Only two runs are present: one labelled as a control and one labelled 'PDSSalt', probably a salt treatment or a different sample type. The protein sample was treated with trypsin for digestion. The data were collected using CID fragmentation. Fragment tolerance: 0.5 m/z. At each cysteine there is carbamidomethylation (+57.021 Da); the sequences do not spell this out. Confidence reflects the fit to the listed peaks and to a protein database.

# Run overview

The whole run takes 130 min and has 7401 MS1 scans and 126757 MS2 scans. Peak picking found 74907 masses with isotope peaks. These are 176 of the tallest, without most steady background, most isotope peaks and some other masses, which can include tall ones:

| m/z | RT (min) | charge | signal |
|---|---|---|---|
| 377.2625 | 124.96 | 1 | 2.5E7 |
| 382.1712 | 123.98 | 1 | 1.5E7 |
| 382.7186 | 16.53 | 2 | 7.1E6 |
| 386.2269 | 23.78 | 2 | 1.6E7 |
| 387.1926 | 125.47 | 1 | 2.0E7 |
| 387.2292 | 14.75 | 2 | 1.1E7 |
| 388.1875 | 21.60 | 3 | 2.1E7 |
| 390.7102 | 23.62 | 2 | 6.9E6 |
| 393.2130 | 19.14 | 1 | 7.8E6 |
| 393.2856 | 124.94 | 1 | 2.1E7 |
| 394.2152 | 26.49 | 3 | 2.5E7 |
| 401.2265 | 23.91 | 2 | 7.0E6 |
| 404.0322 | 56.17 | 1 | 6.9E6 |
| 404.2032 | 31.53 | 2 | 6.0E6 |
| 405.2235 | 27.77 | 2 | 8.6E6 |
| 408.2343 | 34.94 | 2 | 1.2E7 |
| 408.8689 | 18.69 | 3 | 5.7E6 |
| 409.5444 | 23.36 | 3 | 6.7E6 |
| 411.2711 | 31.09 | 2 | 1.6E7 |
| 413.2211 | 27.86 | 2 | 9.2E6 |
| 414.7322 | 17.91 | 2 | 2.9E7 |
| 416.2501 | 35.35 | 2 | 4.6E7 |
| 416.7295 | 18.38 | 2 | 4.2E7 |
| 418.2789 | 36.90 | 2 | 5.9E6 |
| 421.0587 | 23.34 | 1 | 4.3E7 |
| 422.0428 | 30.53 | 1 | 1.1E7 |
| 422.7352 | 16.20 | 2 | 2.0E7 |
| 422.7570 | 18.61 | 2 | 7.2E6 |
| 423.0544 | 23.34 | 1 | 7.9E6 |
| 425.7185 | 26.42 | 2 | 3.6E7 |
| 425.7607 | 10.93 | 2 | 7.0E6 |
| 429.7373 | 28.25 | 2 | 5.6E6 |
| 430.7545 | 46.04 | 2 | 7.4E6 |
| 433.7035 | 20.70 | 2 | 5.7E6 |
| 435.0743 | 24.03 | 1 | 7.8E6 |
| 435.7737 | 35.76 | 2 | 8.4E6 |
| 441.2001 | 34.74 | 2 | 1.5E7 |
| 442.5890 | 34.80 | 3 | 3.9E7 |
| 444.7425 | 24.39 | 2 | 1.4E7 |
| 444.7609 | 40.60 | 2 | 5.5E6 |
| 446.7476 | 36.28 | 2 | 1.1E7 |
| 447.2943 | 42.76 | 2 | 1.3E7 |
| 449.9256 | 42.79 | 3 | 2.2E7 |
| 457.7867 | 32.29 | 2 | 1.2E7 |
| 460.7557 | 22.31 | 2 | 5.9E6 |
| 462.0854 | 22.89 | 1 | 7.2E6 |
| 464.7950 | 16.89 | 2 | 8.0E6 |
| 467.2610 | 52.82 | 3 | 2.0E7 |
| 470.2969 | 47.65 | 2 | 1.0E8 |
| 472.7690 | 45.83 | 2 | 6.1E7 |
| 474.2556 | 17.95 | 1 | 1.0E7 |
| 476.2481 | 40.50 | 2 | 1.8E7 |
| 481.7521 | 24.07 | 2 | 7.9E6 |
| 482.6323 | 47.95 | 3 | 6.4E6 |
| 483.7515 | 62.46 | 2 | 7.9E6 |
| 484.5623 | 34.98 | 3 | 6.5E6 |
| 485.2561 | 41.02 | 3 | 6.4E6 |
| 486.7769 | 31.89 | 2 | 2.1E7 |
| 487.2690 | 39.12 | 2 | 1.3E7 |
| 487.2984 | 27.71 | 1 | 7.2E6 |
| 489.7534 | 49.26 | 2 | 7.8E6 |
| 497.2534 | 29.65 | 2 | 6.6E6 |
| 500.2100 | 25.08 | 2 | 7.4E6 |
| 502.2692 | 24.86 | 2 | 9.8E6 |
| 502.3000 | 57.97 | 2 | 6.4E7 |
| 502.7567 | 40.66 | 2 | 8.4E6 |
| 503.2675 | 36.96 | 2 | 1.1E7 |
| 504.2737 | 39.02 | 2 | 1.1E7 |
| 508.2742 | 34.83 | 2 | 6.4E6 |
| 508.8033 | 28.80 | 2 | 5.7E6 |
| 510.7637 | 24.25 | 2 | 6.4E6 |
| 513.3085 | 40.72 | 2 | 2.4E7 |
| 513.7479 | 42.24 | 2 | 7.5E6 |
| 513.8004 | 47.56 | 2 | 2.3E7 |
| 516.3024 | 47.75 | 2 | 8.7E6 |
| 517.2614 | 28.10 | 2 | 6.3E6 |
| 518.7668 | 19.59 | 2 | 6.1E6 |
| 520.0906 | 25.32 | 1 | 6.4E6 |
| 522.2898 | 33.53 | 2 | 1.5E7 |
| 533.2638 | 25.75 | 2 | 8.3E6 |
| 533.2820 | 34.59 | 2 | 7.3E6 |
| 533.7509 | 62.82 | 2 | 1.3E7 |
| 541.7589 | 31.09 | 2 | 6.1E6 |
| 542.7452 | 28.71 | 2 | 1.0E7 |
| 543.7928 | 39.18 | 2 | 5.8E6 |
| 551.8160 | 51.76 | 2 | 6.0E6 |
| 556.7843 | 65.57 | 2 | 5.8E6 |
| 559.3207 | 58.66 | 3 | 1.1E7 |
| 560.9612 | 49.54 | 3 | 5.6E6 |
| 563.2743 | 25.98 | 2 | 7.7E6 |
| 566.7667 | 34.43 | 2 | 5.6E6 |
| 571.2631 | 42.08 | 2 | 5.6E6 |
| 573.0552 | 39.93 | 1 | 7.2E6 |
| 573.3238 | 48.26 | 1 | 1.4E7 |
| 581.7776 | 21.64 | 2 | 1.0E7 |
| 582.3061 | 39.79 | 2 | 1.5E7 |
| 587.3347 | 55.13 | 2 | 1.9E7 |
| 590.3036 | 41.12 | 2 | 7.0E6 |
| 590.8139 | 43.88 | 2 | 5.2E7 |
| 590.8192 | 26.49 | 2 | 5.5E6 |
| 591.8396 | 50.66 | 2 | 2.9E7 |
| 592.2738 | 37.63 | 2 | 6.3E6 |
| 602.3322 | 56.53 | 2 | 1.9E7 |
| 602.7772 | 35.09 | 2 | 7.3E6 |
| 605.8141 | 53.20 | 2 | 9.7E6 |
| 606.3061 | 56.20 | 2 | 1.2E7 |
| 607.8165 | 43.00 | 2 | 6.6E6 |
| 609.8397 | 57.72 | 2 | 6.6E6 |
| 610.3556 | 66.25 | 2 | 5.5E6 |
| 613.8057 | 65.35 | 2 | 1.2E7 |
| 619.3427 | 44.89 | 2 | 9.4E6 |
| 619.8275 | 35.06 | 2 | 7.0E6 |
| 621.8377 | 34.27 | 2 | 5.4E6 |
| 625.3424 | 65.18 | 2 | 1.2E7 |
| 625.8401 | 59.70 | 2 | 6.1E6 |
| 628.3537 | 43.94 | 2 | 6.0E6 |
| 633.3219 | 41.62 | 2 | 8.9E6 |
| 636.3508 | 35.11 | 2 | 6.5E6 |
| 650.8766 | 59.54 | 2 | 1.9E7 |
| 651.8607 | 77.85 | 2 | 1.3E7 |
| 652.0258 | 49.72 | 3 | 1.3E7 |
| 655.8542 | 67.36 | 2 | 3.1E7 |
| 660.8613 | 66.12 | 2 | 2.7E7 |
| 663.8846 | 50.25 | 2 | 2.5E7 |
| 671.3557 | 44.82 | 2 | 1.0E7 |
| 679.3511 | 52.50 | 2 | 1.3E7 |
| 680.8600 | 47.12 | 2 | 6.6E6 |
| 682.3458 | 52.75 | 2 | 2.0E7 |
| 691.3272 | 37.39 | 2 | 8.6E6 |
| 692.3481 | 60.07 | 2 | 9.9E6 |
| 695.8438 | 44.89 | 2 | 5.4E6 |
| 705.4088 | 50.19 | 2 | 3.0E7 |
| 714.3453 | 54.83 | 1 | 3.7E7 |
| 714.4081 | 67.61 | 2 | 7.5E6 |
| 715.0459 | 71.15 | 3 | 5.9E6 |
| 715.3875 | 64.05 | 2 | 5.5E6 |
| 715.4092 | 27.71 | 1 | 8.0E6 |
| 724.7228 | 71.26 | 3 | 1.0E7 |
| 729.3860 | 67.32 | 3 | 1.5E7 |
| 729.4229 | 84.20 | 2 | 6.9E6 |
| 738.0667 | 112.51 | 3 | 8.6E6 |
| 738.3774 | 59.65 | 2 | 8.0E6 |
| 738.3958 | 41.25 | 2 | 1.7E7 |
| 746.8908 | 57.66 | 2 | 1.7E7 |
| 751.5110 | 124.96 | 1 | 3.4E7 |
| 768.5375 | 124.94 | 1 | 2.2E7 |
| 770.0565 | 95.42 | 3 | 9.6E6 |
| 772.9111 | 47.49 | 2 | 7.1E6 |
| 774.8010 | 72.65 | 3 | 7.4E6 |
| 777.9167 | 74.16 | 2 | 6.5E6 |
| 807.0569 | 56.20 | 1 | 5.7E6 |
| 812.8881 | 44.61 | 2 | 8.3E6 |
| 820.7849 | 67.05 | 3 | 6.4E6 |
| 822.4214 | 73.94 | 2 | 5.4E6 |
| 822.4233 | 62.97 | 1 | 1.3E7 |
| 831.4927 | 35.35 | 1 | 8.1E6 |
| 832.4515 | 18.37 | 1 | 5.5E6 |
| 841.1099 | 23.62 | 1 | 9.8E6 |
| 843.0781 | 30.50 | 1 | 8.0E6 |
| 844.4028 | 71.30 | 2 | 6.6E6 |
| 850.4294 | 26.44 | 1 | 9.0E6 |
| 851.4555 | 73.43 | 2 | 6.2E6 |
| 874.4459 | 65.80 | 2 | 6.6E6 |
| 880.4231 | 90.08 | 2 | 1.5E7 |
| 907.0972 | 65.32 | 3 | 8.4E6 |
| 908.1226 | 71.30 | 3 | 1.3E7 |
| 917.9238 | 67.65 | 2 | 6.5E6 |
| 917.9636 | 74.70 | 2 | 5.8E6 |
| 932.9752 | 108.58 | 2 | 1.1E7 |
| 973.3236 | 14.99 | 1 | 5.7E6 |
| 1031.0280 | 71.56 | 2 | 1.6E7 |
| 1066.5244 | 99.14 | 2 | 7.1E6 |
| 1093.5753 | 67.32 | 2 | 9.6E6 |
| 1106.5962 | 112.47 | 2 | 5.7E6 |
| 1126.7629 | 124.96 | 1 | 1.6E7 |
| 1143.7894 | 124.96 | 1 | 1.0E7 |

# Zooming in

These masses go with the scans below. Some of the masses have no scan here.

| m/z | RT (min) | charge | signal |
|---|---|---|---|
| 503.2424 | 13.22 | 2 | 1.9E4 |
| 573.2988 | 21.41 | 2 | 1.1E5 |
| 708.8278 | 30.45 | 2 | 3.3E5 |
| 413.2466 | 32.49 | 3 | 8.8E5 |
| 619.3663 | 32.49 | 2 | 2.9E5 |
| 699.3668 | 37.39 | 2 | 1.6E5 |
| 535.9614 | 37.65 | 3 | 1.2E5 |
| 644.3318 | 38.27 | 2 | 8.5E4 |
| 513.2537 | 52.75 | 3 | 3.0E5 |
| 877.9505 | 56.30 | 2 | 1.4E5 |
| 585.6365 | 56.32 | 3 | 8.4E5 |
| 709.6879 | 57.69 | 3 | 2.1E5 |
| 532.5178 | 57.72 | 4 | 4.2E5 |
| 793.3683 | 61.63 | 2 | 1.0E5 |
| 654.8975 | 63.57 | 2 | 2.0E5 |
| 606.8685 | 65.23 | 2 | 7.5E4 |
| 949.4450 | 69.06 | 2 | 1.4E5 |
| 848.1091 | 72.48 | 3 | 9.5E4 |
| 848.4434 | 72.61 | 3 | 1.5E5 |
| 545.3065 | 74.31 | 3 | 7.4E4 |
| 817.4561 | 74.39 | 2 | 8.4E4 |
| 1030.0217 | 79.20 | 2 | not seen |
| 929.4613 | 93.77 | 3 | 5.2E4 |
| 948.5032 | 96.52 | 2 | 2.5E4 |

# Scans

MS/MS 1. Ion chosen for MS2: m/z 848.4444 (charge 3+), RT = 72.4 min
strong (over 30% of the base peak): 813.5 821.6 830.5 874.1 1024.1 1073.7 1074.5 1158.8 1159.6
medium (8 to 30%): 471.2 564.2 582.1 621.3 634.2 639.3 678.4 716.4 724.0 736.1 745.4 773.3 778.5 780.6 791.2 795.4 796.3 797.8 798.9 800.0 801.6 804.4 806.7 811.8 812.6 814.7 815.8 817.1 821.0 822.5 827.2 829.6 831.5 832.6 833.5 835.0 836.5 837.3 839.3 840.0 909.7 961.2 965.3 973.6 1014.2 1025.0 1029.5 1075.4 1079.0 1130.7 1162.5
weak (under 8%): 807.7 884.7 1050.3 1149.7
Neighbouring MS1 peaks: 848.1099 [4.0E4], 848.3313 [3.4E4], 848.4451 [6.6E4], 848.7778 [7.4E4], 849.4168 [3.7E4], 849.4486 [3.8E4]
Call: LLGLVTQASVYHWSIEGDSEPIK isolated at M+1 (0.99)
Interpreted peaks:
y7 745.4
y14++ 830.5
y15++ 874.1
y16++ 909.7
y17++ 973.6
y18++ 1024.1
y19++ 1073.7
y21++ 1158.8
b15++ 835.0
y21-H2O++ 1149.7
b14++ or b8-H2O 778.5

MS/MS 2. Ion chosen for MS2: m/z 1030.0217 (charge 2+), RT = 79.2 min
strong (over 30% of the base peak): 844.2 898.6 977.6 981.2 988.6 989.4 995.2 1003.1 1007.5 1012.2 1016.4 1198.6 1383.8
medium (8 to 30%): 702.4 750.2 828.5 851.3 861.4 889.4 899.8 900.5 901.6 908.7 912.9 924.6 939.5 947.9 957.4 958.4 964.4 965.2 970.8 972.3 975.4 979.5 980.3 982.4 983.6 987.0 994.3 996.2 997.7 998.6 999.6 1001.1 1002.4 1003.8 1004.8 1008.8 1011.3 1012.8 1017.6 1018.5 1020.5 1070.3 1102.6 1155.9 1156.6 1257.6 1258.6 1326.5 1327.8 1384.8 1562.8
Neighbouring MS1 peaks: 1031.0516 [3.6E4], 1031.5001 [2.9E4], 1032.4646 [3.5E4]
Call: SLQYALGQGAIEYEEFLK (0.90)
Interpreted peaks:
y6 828.5
y7 957.4
y10 1198.6
y11 1326.5
y12 1383.8
b8 861.4
b11 1102.6
y7-H2O 939.5
b9-H2O 900.5
y7 13C 958.4
y12 13C 1384.8

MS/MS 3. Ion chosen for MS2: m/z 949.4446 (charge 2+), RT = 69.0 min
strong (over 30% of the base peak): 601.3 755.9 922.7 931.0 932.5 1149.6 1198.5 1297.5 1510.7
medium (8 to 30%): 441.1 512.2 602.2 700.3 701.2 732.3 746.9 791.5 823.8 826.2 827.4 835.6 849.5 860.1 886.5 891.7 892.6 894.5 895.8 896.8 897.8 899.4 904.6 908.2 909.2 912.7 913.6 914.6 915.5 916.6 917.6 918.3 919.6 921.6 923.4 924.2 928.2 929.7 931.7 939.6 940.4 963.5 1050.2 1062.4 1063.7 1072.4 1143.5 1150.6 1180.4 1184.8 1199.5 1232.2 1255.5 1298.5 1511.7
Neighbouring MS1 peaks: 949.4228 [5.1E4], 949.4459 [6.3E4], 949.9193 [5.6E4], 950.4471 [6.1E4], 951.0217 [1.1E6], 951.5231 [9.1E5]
Call: DNSAPTYSVQSVEEIMK (0.99)
Interpreted peaks:
y8 963.5
y9 1062.4
y10 1149.6
y13 1510.7
y13++ 755.9
y14++ 791.5
b7-NH3 732.3
b9-NH3 918.3
precursor-H2O++ 940.4
y13 13C 1511.7

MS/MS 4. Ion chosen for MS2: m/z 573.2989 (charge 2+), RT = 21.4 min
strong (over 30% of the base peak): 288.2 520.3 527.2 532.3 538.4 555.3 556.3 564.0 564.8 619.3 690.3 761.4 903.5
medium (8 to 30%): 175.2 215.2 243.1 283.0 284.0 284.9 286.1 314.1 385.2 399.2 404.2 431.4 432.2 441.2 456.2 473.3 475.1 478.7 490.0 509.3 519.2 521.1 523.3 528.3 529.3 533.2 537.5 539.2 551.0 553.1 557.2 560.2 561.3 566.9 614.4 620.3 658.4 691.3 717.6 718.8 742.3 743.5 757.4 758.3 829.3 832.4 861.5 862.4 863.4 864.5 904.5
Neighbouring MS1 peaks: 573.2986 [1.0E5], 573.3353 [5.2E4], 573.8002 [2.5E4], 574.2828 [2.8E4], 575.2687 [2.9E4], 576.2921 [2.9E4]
Call: LEAAAASGASAAR (0.99)
Interpreted peaks:
y1 175.2
y4 404.2
y5 475.1
y6 532.3
y7 619.3
y8 690.3
y9 761.4
y10 832.4
y11 903.5
b2 243.1
b3 314.1
b4 385.2
b5 456.2
b6 527.2
b7 614.4
b9 742.3
b10 829.3
b6-H2O 509.3
a2 215.2
a3 286.1
precursor-H2O++ 564.0
b6 13C 528.3
y6 13C 533.2
y7 13C 620.3
y8 13C 691.3
y11 13C 904.5

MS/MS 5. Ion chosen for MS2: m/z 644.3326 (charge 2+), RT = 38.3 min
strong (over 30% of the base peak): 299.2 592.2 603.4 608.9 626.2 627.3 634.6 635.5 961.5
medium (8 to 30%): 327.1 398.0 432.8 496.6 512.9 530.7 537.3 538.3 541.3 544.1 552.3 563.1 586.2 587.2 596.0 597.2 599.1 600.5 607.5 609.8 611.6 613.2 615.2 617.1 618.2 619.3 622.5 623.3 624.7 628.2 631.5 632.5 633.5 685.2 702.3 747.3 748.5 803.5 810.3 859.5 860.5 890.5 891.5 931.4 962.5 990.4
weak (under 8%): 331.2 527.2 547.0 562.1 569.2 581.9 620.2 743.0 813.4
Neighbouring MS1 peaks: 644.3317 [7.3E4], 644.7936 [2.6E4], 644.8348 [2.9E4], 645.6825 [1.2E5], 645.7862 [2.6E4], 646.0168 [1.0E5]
Call: YYASTVQLTGGK (0.99)
Interpreted peaks:
y6 603.4
y7 702.3
y8 803.5
y9 890.5
y10 961.5
b2 327.1
b3 398.0
b5 586.2
b6 685.2
b7 813.4
b5-NH3 569.2
a2 299.2
precursor-H2O++ 635.5
y9 13C 891.5
y10 13C 962.5

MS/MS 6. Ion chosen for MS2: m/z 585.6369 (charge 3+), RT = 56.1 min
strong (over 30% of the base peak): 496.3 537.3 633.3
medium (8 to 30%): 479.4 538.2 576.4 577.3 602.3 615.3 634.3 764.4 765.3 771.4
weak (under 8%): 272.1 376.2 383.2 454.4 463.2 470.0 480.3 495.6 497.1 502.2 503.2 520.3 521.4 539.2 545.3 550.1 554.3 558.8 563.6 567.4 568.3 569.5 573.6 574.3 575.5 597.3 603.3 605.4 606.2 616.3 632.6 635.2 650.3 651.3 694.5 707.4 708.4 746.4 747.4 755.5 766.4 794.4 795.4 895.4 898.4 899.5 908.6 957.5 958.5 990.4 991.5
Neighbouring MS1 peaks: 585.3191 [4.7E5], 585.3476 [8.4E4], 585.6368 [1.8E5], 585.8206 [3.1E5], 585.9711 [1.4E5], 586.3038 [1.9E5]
Call: EGDHVLLPEYGGLEVK (0.99)
Interpreted peaks:
y5 545.3
y6 602.3
y9 991.5
y9++ 496.3
b6 651.3
b7 764.4
b9 990.4
b10++ 577.3
b14++ 755.5
y13-H2O+++ 479.4
b6-H2O 633.3
y6 13C 603.3

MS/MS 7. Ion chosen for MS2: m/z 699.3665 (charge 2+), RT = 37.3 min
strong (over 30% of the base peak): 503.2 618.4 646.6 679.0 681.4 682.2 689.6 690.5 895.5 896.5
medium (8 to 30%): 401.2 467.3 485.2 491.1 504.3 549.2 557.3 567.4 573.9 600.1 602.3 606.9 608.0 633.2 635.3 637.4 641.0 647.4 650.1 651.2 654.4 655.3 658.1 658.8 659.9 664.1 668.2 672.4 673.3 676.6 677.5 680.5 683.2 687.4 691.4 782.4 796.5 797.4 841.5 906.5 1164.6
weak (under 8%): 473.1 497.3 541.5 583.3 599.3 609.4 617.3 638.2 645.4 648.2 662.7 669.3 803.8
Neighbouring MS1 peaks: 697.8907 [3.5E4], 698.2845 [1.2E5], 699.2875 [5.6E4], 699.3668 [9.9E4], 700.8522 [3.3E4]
Call: AEDLKPAAVPTAAGS (0.99)
Interpreted peaks:
y6 503.2
y7 602.3
y8 673.3
y10 841.5
y13++ 599.3
y14++ 664.1
b5 557.3
b6 654.4
b8 796.5
b9 895.5
b12 1164.6
b13++ 618.4
a4 401.2
y6-H2O or y11++ 485.2
precursor-H2O++ 690.5
y6 13C 504.3
b8 13C 797.4
b9 13C 896.5

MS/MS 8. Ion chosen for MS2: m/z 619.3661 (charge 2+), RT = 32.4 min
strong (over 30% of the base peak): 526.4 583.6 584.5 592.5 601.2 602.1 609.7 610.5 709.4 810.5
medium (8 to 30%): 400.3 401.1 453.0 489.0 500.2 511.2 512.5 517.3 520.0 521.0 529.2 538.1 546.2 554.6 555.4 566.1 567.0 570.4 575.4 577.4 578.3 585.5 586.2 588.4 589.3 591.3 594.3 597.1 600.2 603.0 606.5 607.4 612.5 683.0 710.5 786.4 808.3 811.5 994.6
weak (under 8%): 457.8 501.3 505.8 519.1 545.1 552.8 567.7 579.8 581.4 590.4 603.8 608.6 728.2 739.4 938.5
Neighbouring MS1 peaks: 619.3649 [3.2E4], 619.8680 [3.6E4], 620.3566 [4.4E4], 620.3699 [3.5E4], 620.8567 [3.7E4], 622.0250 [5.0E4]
Call: ADLQTPLVRPK (0.99)
Interpreted peaks:
y3 400.3
y5 612.5
y6 709.4
y7 810.5
y8 938.5
y9++ 526.4
b5 529.2
b7 739.4
b9 994.6
b5-H2O 511.2
precursor-H2O++ 610.5
y6 13C 710.5
y7 13C 811.5

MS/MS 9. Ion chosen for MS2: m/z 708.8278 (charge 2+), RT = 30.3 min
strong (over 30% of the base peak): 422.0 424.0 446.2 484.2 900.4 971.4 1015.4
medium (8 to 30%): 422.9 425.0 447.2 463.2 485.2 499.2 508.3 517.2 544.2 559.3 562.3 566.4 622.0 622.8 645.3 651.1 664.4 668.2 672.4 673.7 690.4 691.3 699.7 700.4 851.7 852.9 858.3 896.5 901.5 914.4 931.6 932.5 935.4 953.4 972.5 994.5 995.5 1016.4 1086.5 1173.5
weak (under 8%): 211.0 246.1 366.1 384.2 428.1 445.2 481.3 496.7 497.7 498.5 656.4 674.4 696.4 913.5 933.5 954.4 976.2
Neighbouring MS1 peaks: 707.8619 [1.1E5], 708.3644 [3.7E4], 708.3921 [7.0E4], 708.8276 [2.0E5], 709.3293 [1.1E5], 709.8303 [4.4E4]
Call: ATASADPEDIPSDK (0.99)
Interpreted peaks:
y4 446.2
y5 559.3
y6 674.4
y8 900.4
y9 1015.4
y9++ 508.3
y10 1086.5
y11 1173.5
y12++ 622.8
b6 517.2
b9 858.3
b10 971.4
y4-H2O 428.1
y6-H2O 656.4
b5-H2O 384.2
b6-H2O 499.2
b10-H2O 953.4
precursor-H2O++ 699.7
y4 13C 447.2
y8 13C 901.5
b10-H2O 13C 954.4
b10 13C 972.5
y9 13C 1016.4

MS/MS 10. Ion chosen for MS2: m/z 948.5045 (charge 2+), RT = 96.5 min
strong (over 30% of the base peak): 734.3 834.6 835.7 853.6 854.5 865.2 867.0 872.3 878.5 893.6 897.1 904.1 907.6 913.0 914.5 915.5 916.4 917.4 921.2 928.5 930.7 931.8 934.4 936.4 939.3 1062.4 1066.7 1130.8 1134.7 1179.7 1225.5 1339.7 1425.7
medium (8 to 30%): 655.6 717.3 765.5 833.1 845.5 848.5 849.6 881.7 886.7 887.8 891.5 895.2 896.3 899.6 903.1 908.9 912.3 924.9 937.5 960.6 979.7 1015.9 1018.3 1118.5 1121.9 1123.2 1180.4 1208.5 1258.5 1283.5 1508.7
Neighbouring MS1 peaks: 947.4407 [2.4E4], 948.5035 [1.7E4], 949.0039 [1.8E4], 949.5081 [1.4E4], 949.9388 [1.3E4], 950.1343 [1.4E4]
Call: DLPEVYLSTLYDQIVK (0.90)
Interpreted peaks:
y6 765.5
y7 878.5
y8 979.7
y9 1066.7
y10 1179.7
y14++ 834.6
b6 717.3
b8 917.4
b9 1018.3
b8-H2O 899.6
precursor-H2O++ 939.3

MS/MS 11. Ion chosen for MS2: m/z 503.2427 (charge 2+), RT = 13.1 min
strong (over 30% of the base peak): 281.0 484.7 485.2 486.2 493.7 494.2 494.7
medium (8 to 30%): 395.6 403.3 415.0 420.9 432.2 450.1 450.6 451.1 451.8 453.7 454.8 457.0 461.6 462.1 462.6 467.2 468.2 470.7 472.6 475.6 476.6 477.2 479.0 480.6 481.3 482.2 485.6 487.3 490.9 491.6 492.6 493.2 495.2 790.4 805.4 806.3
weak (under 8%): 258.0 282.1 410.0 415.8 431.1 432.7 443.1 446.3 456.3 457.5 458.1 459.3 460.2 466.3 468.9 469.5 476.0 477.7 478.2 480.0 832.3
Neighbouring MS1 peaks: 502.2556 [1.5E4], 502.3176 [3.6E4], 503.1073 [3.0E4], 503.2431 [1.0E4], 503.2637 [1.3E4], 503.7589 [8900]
Call: unassigned

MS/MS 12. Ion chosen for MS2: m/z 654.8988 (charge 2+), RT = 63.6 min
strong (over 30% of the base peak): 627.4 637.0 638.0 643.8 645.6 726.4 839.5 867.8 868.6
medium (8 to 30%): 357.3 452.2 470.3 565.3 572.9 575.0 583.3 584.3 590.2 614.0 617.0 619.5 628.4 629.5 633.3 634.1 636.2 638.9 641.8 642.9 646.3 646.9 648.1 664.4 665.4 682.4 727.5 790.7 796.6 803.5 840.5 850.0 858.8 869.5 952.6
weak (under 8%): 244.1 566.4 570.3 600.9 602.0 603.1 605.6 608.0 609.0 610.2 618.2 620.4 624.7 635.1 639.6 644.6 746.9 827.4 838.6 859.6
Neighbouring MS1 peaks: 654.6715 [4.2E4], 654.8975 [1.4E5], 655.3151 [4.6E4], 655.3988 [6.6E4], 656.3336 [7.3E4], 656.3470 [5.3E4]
Call: ENLILVPALAQK (0.99)
Interpreted peaks:
y6 627.4
y7 726.4
y8 839.5
y9 952.6
b2 244.1
b3 357.3
b4 470.3
b5 583.3
b6 682.4
b4-H2O 452.2
b5-H2O 565.3
b6-H2O 664.4
b6-NH3 665.4
precursor-H2O++ 645.6
y6 13C 628.4
y7 13C 727.5
y8 13C 840.5

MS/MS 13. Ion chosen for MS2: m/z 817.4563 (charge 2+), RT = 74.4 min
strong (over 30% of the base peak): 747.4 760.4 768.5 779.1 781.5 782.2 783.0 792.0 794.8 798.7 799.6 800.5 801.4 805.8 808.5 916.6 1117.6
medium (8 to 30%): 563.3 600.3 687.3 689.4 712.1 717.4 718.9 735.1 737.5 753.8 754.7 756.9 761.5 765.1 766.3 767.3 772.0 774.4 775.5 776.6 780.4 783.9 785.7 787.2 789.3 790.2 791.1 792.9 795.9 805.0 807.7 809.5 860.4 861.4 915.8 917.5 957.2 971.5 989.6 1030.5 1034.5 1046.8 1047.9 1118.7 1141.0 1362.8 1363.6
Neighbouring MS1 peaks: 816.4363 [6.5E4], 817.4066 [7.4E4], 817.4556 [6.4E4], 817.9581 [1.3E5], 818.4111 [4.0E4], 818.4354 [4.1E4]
Call: FLQGASGLLFTNLPR (0.90)
Interpreted peaks:
y5 600.3
y6 747.4
y7 860.4
y9 1030.5
y10 1117.6
b8 774.4
b10 1034.5
b13 1362.8
precursor-H2O++ 808.5
y7 13C 861.4
y10 13C 1118.7
b13 13C 1363.6

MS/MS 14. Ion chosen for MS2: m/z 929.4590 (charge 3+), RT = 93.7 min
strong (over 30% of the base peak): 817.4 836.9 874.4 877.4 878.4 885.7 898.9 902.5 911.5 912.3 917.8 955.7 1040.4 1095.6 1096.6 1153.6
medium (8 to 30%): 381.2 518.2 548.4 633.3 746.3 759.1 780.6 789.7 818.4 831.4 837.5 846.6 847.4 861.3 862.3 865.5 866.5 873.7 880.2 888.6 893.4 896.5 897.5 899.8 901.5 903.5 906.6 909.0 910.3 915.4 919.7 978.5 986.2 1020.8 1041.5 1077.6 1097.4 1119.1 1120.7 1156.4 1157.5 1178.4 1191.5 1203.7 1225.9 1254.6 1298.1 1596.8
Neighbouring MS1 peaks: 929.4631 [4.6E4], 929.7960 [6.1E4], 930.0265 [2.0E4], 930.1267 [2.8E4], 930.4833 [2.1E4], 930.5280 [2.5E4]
Call: PAVLPSNNLSYSENFLYMLDSLGNK (0.90)
Interpreted peaks:
y5 518.2
y6 633.3
y7 746.3
y8 877.4
y9 1040.4
y10 1153.6
y21++ 1203.7
b4 381.2
b9 906.6
b11 1156.4
b15++ 817.4
b16++ 874.4
b17++ 955.7
b18++ 1020.8
b19++ 1077.6
b21++ 1178.4
b23-H2O++ 1254.6
y9 13C 1041.5

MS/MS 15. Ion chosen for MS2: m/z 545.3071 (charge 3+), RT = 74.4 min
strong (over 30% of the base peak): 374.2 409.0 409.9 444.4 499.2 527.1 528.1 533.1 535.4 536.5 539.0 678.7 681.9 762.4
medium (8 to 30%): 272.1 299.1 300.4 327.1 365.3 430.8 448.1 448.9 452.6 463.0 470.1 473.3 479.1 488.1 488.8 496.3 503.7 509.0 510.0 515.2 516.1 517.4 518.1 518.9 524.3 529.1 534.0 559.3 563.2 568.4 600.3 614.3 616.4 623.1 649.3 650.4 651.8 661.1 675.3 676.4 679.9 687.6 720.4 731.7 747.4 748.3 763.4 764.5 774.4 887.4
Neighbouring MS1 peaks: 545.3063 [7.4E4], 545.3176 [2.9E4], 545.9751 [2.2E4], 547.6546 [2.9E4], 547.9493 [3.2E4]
The same neutral mass as scan 13, in a different charge state and at about the same time. Shared peaks include that scan's b8, y5 and y6.
Call: FLQGASGLLFTNLPR (0.99)
Interpreted peaks:
y2 272.1
y4 499.2
y5 600.3
y6 747.4
y6++ 374.2
y7++ 430.8
y13++ 687.6
b8 774.4
b9 887.4
b9++ 444.4
b11++ 568.4
b13++ 681.9
y10++ or b11-H2O++ 559.3
y6 13C 748.3

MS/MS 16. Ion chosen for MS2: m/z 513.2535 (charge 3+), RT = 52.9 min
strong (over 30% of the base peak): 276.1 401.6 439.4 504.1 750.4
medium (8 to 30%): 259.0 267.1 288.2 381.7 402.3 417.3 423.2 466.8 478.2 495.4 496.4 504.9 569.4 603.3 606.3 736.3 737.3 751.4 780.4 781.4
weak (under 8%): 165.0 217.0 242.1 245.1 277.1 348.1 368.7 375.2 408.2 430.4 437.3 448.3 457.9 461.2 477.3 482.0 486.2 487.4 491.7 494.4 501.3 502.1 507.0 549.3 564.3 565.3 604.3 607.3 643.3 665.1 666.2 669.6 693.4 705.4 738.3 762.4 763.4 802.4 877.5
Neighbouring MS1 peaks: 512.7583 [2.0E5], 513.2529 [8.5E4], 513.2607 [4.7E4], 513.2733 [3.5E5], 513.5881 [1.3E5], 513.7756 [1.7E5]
Call: RFDMDAPVGPFGTK (0.90)
Interpreted peaks:
y5 549.3
y6 606.3
y7 705.4
y8 802.4
y8++ 401.6
y9++ 437.3
b5 665.1
b6 736.3
b7++ 417.3
b8++ 466.8
y3-NH3 288.2
a2 276.1
y6 13C 607.3
b6 13C 737.3

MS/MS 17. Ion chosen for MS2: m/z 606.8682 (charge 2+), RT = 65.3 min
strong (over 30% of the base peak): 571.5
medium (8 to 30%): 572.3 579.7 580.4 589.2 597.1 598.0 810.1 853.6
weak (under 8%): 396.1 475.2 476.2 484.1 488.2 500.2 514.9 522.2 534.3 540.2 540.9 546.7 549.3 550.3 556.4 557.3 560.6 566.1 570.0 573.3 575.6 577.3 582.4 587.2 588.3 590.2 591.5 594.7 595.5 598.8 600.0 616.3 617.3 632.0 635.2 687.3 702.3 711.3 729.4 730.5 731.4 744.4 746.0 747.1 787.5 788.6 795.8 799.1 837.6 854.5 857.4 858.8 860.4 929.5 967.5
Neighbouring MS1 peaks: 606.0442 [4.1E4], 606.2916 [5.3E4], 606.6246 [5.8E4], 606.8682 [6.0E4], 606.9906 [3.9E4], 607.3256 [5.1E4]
Call: IAVSLLQEIAR (0.99)
Interpreted peaks:
y4 488.2
y5 616.3
y6 729.4
y8 929.5
b9 967.5
b8-NH3 837.6
precursor-H2O++ 598.0
y5 13C 617.3

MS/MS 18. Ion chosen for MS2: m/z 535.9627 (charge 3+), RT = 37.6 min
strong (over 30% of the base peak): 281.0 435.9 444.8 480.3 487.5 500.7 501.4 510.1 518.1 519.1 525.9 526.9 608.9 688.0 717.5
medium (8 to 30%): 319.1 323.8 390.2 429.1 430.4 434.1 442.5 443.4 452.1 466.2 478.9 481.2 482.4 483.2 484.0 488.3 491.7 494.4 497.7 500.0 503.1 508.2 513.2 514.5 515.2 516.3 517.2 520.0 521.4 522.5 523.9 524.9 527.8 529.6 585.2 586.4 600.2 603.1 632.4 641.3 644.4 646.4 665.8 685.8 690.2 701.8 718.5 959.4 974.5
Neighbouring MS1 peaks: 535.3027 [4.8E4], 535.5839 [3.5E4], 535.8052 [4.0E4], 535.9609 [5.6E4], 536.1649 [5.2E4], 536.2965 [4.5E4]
Call: ALAHQPVSVAIEASGR (0.99)
Interpreted peaks:
y3 319.1
y4 390.2
y5 519.1
y6 632.4
b5 521.4
b7 717.5
b10 974.5
b12++ 608.9
b13++ 644.4
b14++ 688.0
y5 13C 520.0
b7 13C 718.5

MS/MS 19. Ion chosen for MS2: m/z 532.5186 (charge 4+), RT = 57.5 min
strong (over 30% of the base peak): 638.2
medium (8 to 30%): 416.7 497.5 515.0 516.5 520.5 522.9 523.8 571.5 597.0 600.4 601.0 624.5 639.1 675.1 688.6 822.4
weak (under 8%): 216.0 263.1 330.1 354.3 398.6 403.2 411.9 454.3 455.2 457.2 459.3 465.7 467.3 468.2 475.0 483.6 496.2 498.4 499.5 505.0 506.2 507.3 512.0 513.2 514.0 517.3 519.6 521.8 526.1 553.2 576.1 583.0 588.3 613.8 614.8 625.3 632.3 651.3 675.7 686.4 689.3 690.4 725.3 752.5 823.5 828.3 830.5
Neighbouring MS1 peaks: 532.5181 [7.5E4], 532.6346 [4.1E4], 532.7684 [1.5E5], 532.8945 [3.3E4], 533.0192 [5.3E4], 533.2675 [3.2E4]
Call: SQISHAQPDDLIDFYHLK (0.99)
Interpreted peaks:
y6 822.4
y11++ 688.6
y14+++ 571.5
y16+++ 638.2
b2 216.0
b5 553.2
b6 624.5
b11++ 597.0
b6 13C 625.3
y6 13C 823.5

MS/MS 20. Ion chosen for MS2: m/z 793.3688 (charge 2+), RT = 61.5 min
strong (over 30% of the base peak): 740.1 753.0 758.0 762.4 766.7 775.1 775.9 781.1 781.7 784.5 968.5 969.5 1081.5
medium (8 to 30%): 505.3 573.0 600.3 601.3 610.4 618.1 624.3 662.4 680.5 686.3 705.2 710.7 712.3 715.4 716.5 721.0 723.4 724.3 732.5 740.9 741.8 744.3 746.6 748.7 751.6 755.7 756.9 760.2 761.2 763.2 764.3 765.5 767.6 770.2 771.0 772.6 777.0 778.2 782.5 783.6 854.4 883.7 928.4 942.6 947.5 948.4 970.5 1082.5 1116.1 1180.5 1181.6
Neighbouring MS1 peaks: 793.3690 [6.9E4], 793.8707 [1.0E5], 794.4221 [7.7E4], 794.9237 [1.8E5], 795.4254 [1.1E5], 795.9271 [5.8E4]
Call: SGNM(ox)VINTEWGSFK (0.99)
Interpreted peaks:
y5 624.3
y7 854.4
y8 968.5
y9 1081.5
y10 1180.5
b5 505.3
b6 618.1
b7 732.5
b6-H2O 600.3
b6-NH3 601.3
precursor-H2O++ 784.5
y8 13C 969.5
y9 13C 1082.5
y10 13C 1181.6

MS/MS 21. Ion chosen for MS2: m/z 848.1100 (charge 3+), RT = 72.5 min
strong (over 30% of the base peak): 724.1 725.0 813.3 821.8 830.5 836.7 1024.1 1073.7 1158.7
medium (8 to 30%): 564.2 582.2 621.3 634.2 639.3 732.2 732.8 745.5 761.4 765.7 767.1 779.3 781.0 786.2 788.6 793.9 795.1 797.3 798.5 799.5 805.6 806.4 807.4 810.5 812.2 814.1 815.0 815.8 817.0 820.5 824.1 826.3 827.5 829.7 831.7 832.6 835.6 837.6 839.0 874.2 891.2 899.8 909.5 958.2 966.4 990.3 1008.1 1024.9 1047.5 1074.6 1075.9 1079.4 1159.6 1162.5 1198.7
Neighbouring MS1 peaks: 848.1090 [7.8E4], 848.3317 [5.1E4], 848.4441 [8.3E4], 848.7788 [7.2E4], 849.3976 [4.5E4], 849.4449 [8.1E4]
Call: LLGLVTQASVYHWSIEGDSEPIK (0.90)
Interpreted peaks:
y8 874.2
y13++ 781.0
y14++ 830.5
y16++ 909.5
y18++ 1024.1
y19++ 1073.7
y21++ 1158.7
b22++ 1198.7

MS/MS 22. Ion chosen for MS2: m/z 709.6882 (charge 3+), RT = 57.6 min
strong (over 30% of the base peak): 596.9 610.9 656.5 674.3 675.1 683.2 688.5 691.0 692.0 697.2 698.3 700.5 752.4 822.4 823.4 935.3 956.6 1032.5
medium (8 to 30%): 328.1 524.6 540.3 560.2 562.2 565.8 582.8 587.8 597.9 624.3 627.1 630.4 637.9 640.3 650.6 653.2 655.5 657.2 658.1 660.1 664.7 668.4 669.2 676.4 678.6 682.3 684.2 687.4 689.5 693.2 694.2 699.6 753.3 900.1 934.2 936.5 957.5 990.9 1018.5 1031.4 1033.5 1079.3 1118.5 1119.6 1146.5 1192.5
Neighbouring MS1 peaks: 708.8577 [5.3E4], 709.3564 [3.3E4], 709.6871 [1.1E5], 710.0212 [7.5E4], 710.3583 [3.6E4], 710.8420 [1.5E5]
Same neutral mass as scan 19, at another charge and at about the same time. The peaks in common include scan 19's b6, b11++, y6 and y11++.
Call: SQISHAQPDDLIDFYHLK (0.98)
Interpreted peaks:
y4 560.2
y6 822.4
y7 935.3
y9++ 582.8
y10++ 640.3
y11++ 688.5
y15++ 900.1
y16++ 956.6
b6 624.3
b10 1079.3
b10++ 540.3
b11 1192.5
b11++ 596.9
b12++ 653.2
b17++ 990.9
b11-H2O++ 587.8
b7 or y12++ 752.4
y6 13C 823.4
y7 13C 936.5

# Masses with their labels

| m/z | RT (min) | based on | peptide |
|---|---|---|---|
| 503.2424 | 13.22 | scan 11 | unassigned |
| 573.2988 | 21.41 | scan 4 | LEAAAASGASAAR |
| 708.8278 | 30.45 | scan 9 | ATASADPEDIPSDK |
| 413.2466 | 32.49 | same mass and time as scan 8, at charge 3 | ADLQTPLVRPK |
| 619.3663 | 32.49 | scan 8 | ADLQTPLVRPK |
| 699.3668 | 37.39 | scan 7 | AEDLKPAAVPTAAGS |
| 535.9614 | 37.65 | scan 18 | ALAHQPVSVAIEASGR |
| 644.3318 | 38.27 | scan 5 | YYASTVQLTGGK |
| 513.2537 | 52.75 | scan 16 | RFDMDAPVGPFGTK |
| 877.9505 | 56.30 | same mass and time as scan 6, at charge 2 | EGDHVLLPEYGGLEVK |
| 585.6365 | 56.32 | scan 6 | EGDHVLLPEYGGLEVK |
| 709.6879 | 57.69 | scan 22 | SQISHAQPDDLIDFYHLK |
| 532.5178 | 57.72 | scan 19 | SQISHAQPDDLIDFYHLK |
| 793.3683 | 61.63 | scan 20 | SGNM(ox)VINTEWGSFK |
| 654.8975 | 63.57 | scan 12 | ENLILVPALAQK |
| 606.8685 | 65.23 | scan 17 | IAVSLLQEIAR |
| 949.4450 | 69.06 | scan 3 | DNSAPTYSVQSVEEIMK |
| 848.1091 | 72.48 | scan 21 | LLGLVTQASVYHWSIEGDSEPIK |
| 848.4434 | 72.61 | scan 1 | LLGLVTQASVYHWSIEGDSEPIK isolated at M+1 |
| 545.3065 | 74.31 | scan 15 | FLQGASGLLFTNLPR |
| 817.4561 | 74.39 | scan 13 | FLQGASGLLFTNLPR |
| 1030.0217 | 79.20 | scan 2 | SLQYALGQGAIEYEEFLK |
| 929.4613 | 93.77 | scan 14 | PAVLPSNNLSYSENFLYMLDSLGNK |
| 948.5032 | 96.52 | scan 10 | DLPEVYLSTLYDQIVK |